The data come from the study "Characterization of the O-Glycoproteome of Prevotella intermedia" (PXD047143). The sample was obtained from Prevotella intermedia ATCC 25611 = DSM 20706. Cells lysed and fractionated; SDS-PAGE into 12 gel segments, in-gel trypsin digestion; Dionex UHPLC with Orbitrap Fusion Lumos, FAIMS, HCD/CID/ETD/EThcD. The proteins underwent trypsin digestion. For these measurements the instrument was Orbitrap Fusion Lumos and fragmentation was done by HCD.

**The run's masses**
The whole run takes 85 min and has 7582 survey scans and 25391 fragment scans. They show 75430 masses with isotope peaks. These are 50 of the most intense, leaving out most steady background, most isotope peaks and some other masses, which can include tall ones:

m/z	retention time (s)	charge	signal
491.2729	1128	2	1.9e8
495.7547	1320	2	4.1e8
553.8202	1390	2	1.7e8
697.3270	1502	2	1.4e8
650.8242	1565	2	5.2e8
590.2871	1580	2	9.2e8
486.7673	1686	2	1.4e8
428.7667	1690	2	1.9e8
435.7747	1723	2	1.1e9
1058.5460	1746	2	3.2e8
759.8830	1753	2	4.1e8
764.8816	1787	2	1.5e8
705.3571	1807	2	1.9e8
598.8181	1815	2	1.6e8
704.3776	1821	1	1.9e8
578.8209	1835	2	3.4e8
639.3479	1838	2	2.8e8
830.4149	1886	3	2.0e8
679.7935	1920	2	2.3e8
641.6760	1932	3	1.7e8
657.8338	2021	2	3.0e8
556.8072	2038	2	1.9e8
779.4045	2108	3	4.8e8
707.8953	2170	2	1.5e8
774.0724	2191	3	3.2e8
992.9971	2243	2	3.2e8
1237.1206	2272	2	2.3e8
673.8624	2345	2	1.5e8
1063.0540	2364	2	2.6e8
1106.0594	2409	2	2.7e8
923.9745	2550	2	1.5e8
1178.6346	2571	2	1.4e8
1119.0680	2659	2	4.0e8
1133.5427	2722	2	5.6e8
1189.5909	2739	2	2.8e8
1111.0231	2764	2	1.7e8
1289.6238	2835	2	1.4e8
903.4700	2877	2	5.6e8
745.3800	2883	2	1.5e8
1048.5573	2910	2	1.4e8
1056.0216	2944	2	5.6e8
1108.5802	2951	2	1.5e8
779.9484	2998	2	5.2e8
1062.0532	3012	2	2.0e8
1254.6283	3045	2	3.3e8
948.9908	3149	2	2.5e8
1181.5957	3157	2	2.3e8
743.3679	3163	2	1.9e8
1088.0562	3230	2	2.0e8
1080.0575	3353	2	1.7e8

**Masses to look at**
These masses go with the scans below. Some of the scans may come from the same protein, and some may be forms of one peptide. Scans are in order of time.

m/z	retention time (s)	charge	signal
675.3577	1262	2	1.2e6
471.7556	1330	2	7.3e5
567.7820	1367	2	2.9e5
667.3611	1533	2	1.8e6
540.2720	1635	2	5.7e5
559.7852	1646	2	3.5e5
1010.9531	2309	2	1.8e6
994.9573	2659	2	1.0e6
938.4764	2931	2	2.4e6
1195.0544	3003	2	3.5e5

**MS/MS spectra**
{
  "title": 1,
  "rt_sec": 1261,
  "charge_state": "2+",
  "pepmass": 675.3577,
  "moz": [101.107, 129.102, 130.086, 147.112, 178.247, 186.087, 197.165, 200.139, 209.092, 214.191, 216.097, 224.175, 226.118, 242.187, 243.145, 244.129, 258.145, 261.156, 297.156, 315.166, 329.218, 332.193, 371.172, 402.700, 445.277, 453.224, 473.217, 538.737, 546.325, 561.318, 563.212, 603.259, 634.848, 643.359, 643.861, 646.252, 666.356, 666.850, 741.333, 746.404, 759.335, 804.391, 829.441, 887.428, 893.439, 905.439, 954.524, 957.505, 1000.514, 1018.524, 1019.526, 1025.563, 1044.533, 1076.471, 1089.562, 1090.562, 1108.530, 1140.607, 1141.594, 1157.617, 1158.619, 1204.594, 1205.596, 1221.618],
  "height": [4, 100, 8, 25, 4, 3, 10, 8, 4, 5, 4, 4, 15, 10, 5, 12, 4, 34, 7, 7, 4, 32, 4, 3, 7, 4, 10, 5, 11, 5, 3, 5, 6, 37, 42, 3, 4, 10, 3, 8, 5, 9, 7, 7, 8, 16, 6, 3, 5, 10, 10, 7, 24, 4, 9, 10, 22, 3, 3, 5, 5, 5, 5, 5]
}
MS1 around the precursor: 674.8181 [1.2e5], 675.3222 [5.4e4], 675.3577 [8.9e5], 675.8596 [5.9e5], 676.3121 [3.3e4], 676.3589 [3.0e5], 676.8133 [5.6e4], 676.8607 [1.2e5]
Ion assignments: 147.11 is y1, 261.16 is y2, 332.19 is y3, 445.28 is y4, 546.33 is y5, 746.40 is y7, 893.44 is y8, 1108.53 is y10, 1221.62 is y11, 242.19 is b2, 329.22 is b3, 804.39 is b7, 402.70 is b7++, 905.44 is b8, 453.22 is b8++, 1018.52 is b9, 1089.56 is b10, 129.10 is y1-H2O, 130.09 is y1-NH3, 243.15 is y2-H2O, 244.13 is y2-NH3, 315.17 is y3-NH3, 829.44 is y8-CH4SO, 957.51 is y9-CH4SO, 1044.53 is y10-CH4SO, 1157.62 is y11-CH4SO, 1204.59 is y11-NH3, 224.18 is b2-H2O, 887.43 is b8-H2O, 954.52 is b9-CH4SO, 1000.51 is b9-H2O, 1025.56 is b10-CH4SO, 101.11 is a1, 214.19 is a2, 643.36 is precursor-CH4SO++, 666.36 is precursor-H2O++, 666.85 is precursor-NH3++, 186.09 is internal AN, 216.10 is internal SQ, 643.86 is precursor-CH4SO++ isotope, 1019.53 is b9 isotope, 1090.56 is b10 isotope, 1158.62 is y11-CH4SO isotope, 1205.60 is y11-NH3 isotope
Top hit: KISQM[Oxidation]AETIANK - 99%

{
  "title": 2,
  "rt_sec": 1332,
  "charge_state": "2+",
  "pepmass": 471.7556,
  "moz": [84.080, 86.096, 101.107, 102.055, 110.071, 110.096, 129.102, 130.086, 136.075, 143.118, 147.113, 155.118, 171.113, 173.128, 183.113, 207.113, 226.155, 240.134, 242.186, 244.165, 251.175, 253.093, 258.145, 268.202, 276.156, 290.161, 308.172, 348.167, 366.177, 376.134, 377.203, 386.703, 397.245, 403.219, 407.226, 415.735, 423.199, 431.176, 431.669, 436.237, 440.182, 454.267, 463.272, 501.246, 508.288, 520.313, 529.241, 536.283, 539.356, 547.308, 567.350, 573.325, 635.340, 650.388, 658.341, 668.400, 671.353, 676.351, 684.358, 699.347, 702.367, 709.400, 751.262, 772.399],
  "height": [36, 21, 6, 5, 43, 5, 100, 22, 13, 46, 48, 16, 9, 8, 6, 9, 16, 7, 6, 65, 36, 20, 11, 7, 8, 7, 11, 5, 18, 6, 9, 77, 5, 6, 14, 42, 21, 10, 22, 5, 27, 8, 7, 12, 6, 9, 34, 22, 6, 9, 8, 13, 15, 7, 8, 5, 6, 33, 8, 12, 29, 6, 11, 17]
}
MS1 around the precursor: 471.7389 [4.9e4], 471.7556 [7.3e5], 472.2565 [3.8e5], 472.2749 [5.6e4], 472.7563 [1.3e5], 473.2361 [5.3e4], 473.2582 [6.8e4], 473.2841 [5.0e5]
Ion assignments: 147.11 is y1, 244.17 is y2, 407.23 is y3, 520.31 is y4, 635.34 is y5, 772.40 is y6, 386.70 is y6++, 436.24 is y7++, 171.11 is b2, 308.17 is b3, 423.20 is b4, 536.28 is b5, 699.35 is b6, 129.10 is y1-H2O, 130.09 is y1-NH3, 226.16 is y2-H2O, 290.16 is b3-H2O, 143.12 is a2, 508.29 is a5, 671.35 is a6, 253.09 is internal HD, 366.18 is internal HDL, 529.24 is internal HDLY, 84.08 is imm(K-NH3), 86.10 is imm(L/I), 101.11 is imm(K), 110.07 is imm(H), 136.08 is imm(Y)
Top hit: AVHDLYPK - 99%

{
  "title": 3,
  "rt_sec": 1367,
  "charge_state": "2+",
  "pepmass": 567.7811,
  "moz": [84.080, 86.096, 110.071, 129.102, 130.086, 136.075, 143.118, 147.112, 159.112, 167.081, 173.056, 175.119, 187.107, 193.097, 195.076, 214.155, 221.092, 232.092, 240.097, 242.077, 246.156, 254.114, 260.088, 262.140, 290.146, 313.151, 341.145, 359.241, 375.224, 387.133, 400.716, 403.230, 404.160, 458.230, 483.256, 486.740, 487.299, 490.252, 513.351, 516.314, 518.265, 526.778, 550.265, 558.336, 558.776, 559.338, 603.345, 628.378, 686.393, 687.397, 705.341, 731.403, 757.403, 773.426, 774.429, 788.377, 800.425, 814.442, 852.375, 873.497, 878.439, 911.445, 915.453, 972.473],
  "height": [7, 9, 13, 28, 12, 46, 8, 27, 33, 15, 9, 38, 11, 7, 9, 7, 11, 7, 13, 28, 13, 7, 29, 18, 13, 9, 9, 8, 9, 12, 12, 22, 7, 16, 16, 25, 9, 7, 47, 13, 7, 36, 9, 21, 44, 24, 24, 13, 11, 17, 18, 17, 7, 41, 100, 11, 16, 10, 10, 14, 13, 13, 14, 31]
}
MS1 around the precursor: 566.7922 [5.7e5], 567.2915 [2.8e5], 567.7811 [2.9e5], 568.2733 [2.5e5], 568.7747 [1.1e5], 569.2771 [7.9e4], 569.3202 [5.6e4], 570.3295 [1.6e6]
Ion assignments: 175.12 is y1, 290.15 is y2, 403.23 is y3, 516.31 is y4, 603.35 is y5, 731.40 is y6, 878.44 is y7, 404.16 is b3, 814.44 is y7-CH4SO, 240.10 is b2-NH3, 387.13 is b3-NH3, 558.78 is precursor-H2O++, 86.10 is imm(L/I)
Top hit: QQM[Oxidation]QSIIDR - 99%

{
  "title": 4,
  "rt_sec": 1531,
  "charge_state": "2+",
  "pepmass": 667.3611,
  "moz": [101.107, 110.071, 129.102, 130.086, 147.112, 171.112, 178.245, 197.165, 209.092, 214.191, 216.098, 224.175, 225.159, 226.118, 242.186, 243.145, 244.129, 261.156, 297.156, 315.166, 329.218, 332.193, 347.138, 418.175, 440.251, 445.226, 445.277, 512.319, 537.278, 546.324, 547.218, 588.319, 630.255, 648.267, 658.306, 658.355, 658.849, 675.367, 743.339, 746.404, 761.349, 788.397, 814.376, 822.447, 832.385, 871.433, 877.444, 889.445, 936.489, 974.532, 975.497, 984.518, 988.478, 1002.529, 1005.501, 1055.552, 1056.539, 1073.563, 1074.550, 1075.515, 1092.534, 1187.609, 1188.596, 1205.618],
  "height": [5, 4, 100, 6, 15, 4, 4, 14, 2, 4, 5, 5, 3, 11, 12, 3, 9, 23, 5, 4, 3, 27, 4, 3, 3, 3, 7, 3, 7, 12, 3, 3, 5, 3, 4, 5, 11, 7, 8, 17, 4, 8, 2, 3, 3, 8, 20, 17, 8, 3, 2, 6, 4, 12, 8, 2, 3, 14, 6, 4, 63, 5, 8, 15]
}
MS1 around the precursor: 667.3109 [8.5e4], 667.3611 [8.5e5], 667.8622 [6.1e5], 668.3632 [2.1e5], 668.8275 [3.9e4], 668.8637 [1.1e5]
Compared with scan 1, the neutral mass is about 15.99 Da lighter. Recurring here: scan 1's b2, b3, y1, y2, y3, y4, y5 and y7. Shifted by that mass, divided by the ion's charge: that scan's b7 to 788.40, b8 to 889.45, b8++ to 445.23, b9 to 1002.53, b10 to 1073.56.
Ion assignments: 147.11 is y1, 261.16 is y2, 332.19 is y3, 445.28 is y4, 546.32 is y5, 675.37 is y6, 746.40 is y7, 877.44 is y8, 1005.50 is y9, 1092.53 is y10, 1205.62 is y11, 242.19 is b2, 329.22 is b3, 588.32 is b5, 788.40 is b7, 889.45 is b8, 445.23 is b8++, 1002.53 is b9, 1073.56 is b10, 1187.61 is b11, 129.10 is y1-H2O, 130.09 is y1-NH3, 243.15 is y2-H2O, 244.13 is y2-NH3, 315.17 is y3-NH3, 988.48 is y9-NH3, 1075.52 is y10-NH3, 1188.60 is y11-NH3, 224.18 is b2-H2O, 225.16 is b2-NH3, 440.25 is b4-NH3, 871.43 is b8-H2O, 984.52 is b9-H2O, 1055.55 is b10-H2O, 1056.54 is b10-NH3, 101.11 is a1, 214.19 is a2, 974.53 is a9, 658.36 is precursor-H2O++, 658.85 is precursor-NH3++, 216.10 is internal SQ, 347.14 is internal SQM, 418.18 is internal SQMA
Top hit: KISQMAETIANK - 99%

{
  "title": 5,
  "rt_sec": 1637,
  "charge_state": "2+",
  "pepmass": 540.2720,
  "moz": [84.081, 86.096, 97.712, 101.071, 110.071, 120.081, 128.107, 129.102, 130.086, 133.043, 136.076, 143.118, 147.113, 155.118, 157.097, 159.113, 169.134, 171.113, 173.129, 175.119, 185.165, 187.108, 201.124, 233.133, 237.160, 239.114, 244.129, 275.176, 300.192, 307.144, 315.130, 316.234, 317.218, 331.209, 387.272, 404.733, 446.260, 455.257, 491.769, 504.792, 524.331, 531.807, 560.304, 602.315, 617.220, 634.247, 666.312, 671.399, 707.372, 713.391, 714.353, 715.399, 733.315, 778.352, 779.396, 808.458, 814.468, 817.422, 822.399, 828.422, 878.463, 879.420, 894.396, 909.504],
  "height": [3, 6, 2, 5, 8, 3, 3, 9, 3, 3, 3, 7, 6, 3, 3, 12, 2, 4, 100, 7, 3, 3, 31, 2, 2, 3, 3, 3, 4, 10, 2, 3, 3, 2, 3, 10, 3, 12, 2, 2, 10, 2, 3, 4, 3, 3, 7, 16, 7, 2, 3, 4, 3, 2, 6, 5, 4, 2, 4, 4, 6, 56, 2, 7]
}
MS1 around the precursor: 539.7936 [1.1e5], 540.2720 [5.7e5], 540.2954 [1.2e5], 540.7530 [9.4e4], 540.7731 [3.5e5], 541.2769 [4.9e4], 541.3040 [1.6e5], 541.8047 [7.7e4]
Ion assignments: 147.11 is y1, 317.22 is y3, 446.26 is y4, 560.30 is y5, 707.37 is y6, 822.40 is y7, 879.42 is y8, 201.12 is b2, 129.10 is y1-H2O, 130.09 is y1-NH3, 300.19 is y3-NH3, 173.13 is a2, 143.12 is internal AV-CO, 157.10 is internal VG, 171.11 is internal AV, 315.13 is internal NEA, 84.08 is imm(K-NH3), 120.08 is imm(F)
Top hit: TVGDFNEAVK - 99%

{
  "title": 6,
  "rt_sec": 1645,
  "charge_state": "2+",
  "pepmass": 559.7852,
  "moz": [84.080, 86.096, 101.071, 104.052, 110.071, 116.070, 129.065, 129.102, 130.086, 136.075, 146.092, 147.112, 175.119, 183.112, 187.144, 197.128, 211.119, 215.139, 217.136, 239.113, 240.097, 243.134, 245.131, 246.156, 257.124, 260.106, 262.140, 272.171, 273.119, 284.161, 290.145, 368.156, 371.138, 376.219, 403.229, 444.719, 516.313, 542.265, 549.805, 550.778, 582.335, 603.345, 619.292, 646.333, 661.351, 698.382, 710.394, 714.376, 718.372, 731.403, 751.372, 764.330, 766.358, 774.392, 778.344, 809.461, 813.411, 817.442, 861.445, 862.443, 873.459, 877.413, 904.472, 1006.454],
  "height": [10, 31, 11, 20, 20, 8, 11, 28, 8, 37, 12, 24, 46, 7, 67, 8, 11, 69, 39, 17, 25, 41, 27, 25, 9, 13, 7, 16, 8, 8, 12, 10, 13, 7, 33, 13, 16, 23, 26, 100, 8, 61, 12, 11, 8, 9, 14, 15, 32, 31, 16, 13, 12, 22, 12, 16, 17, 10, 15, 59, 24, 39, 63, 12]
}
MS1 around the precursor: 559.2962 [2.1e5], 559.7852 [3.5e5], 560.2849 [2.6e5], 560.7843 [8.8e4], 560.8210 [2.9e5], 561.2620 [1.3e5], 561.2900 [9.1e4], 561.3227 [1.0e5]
Against scan 3, the neutral mass is about 15.99 Da lighter. Recurring here: scan 3's y1, y2, y3, y4, y5 and y6. Moved by the same mass: scan 3's y7 to 862.44.
Ion assignments: 175.12 is y1, 290.15 is y2, 403.23 is y3, 516.31 is y4, 603.35 is y5, 731.40 is y6, 862.44 is y7, 257.12 is b2, 273.12 is y2-NH3, 714.38 is y6-NH3, 239.11 is b2-H2O, 240.10 is b2-NH3, 371.14 is b3-NH3, 101.07 is a1, 550.78 is precursor-H2O++, 86.10 is imm(L/I), 104.05 is imm(M)
Top hit: QQMQSIIDR - 99%

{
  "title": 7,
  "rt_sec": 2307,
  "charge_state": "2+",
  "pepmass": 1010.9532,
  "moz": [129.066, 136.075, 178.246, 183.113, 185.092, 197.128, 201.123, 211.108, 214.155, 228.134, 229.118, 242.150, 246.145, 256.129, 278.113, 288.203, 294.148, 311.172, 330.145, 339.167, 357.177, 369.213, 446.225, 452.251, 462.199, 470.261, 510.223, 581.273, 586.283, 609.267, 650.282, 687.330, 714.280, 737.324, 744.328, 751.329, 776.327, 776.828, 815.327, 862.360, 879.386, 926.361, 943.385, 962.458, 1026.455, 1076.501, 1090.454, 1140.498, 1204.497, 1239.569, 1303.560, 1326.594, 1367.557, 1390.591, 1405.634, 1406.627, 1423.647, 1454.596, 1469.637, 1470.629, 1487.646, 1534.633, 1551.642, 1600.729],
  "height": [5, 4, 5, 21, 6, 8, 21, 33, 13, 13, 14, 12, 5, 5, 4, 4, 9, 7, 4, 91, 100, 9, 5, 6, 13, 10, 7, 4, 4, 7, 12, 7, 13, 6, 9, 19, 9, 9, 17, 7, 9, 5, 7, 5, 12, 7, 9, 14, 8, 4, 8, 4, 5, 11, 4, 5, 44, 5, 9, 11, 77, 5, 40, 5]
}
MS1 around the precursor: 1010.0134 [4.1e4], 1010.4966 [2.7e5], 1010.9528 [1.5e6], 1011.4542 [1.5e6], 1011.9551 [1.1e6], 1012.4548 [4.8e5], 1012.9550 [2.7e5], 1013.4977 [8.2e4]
Ion assignments: 294.15 is y2, 510.22 is y4, 714.28 is y6, 815.33 is y7, 943.39 is y8, 1090.45 is y9, 1204.50 is y10, 1367.56 is y11, 1454.60 is y12, 1551.64 is y13, 776.33 is y13++, 229.12 is b2, 357.18 is b3, 470.26 is b4, 446.23 is y4-CH4SO, 650.28 is y6-CH4SO, 751.33 is y7-CH4SO, 879.39 is y8-CH4SO, 926.36 is y8-NH3, 1026.46 is y9-CH4SO, 1140.50 is y10-CH4SO, 1303.56 is y11-CH4SO, 1390.59 is y12-CH4SO, 1487.65 is y13-CH4SO, 744.33 is y13-CH4SO++, 1600.73 is y14-CH4SO, 211.11 is b2-H2O, 339.17 is b3-H2O, 452.25 is b4-H2O, 201.12 is a2, 185.09 is internal PS, 214.16 is internal QL-CO, 228.13 is internal VQ, 242.15 is internal QL, 278.11 is internal YN, 462.20 is internal PSYN, 609.27 is internal PSYNF, 737.32 is internal PSYNFQ, 136.08 is imm(Y), 776.83 is y13++ isotope
Top hit: EVQLPSYNFQTGM[Oxidation]SEM[Oxidation]K - 99%

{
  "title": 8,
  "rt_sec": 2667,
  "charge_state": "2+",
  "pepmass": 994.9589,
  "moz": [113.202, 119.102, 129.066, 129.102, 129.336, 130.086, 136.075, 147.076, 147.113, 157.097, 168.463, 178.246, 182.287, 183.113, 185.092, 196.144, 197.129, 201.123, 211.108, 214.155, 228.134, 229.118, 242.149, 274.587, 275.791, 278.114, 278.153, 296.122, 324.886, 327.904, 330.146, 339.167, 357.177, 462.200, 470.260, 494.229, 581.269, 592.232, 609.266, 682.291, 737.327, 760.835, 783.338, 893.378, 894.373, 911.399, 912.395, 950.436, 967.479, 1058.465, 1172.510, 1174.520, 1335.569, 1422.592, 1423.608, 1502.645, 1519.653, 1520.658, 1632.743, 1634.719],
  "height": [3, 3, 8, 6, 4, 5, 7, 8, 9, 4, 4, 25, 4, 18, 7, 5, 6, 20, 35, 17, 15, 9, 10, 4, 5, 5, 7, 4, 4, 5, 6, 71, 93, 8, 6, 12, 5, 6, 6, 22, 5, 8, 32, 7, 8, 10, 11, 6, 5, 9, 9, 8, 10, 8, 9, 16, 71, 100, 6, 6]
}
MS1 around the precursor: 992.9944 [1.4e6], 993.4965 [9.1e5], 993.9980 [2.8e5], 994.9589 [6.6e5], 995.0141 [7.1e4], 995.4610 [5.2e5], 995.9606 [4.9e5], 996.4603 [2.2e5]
Against scan 7, the neutral mass is about 31.99 Da lighter. Shared peaks include scan 7's b2, b3 and b4. Moved by the same mass: scan 7's y6 to 682.29, y7 to 783.34, y8 to 911.40, y9 to 1058.47, y10 to 1172.51.
Ion assignments: 147.11 is y1, 278.15 is y2, 494.23 is y4, 682.29 is y6, 783.34 is y7, 911.40 is y8, 1058.47 is y9, 1172.51 is y10, 1335.57 is y11, 1422.59 is y12, 1519.65 is y13, 1632.74 is y14, 229.12 is b2, 357.18 is b3, 470.26 is b4, 129.10 is y1-H2O, 130.09 is y1-NH3, 893.38 is y8-H2O, 894.37 is y8-NH3, 1502.65 is y13-NH3, 211.11 is b2-H2O, 339.17 is b3-H2O, 201.12 is a2, 157.10 is internal PS-CO, 185.09 is internal PS, 214.16 is internal QL-CO, 228.13 is internal VQ, 242.15 is internal QL, 278.11 is internal YN, 462.20 is internal PSYN, 609.27 is internal PSYNF, 737.33 is internal PSYNFQ, 136.08 is imm(Y), 912.40 is y8 isotope, 1520.66 is y13 isotope
Top hit: EVQLPSYNFQTGMSEMK - 99%

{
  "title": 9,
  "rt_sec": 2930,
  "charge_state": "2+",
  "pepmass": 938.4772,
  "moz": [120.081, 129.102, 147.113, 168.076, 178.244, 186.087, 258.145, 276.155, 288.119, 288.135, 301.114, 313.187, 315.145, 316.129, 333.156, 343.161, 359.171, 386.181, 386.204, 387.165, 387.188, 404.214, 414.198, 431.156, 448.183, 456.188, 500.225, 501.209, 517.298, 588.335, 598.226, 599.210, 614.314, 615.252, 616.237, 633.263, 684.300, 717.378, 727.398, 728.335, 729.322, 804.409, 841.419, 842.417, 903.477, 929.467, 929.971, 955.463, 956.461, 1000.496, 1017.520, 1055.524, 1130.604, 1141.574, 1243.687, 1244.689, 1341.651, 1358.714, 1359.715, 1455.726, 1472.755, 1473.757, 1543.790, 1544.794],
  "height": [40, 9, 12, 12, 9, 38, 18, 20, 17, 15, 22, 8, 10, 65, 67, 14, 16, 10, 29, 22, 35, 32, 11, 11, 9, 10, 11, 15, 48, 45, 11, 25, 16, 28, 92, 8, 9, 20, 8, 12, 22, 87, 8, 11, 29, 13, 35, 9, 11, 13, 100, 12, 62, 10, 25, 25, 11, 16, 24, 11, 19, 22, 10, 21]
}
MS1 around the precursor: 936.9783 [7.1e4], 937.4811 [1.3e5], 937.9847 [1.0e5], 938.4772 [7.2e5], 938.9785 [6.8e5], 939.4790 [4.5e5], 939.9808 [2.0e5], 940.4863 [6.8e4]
Ion assignments: 147.11 is y1, 276.16 is y2, 404.21 is y3, 517.30 is y4, 588.34 is y5, 717.38 is y6, 804.41 is y7, 903.48 is y8, 1017.52 is y9, 1130.60 is y10, 1243.69 is y11, 1358.71 is y12, 1543.79 is y14, 186.09 is b2, 333.16 is b3, 633.26 is b6, 129.10 is y1-H2O, 258.15 is y2-H2O, 386.20 is y3-H2O, 387.19 is y3-NH3, 1000.50 is y9-NH3, 168.08 is b2-H2O, 315.15 is b3-H2O, 316.13 is b3-NH3, 386.18 is b4-H2O, 387.17 is b4-NH3, 500.23 is b5-H2O, 501.21 is b5-NH3, 615.25 is b6-H2O, 616.24 is b6-NH3, 728.34 is b7-H2O, 729.32 is b7-NH3, 841.42 is b8-H2O, 955.46 is b9-H2O, 1055.52 is b10-NH3, 1341.65 is b13-H2O, 929.47 is precursor-H2O++, 288.12 is internal SEA, 301.11 is internal AND, 313.19 is internal ALQ, 343.16 is internal NDL, 414.20 is internal ANDL, 448.18 is internal FAND, 120.08 is imm(F), 1244.69 is y11 isotope, 1359.72 is y12 isotope
Top hit: QGFANDLINVSEALQEK - 99%

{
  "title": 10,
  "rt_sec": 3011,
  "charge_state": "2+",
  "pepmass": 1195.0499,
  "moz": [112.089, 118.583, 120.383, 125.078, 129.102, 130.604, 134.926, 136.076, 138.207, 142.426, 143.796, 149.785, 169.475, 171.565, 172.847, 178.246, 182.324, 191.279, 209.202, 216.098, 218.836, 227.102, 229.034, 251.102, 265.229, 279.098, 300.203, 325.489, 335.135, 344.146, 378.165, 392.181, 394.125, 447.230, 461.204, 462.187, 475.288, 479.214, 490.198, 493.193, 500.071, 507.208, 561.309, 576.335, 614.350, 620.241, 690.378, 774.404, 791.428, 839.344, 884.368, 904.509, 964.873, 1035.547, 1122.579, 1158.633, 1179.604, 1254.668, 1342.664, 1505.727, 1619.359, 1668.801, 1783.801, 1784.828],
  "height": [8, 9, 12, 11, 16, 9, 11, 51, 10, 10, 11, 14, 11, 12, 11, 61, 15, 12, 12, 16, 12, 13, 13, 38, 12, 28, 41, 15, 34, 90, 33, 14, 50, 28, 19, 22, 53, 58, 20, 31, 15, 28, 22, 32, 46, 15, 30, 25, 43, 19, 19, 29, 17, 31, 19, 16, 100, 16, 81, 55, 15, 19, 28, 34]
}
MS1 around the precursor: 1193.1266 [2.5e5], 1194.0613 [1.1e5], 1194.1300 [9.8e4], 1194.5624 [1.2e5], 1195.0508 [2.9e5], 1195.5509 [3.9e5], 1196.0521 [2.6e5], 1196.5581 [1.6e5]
Ion assignments: 475.29 is y4, 576.34 is y5, 690.38 is y6, 791.43 is y7, 904.51 is y8, 1035.55 is y9, 1122.58 is y10, 1179.60 is y11, 1342.66 is y12, 1505.73 is y13, 1668.80 is y14, 1783.80 is y15, 344.15 is b3, 507.21 is b4, 884.37 is b7, 129.10 is y1-H2O, 774.40 is y7-NH3, 479.21 is a4, 216.10 is internal TN, 251.10 is internal DY-CO, 279.10 is internal DY, 378.17 is internal DYV, 394.13 is internal DDY, 490.20 is internal YYY, 493.19 is internal DDYV, 136.08 is imm(Y)
Top hit: LDDYVDYYYGSMLTNTSQIK - 99%

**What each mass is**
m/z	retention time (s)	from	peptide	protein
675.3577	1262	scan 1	KISQM[Oxidation]AETIANK	AAA family ATPase (A0A2G8I9X2)
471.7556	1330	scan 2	AVHDLYPK	AAA family ATPase (A0A2G8I9X2)
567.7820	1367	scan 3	QQM[Oxidation]QSIIDR	AAA family ATPase (A0A2G8I9X2)
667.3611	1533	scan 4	KISQMAETIANK	AAA family ATPase (A0A2G8I9X2)
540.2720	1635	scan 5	TVGDFNEAVK	AAA family ATPase (A0A2G8I9X2)
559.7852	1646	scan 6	QQMQSIIDR	AAA family ATPase (A0A2G8I9X2)
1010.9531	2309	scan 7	EVQLPSYNFQTGM[Oxidation]SEM[Oxidation]K	AAA family ATPase (A0A2G8I9X2)
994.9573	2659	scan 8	EVQLPSYNFQTGMSEMK	AAA family ATPase (A0A2G8I9X2)
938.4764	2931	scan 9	QGFANDLINVSEALQEK	AAA family ATPase (A0A2G8I9X2)
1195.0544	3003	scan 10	LDDYVDYYYGSMLTNTSQIK	AAA family ATPase (A0A2G8I9X2)

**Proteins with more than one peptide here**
- Scans 1, 2, 3, 4, 5, 6, 7, 8, 9 and 10: 7 peptides of AAA family ATPase (CTI18_02505, A0A2G8I9X2). These scans cover residues 86-93, 126-134, 177-196, 247-285 and 367-383 of its 553 residues.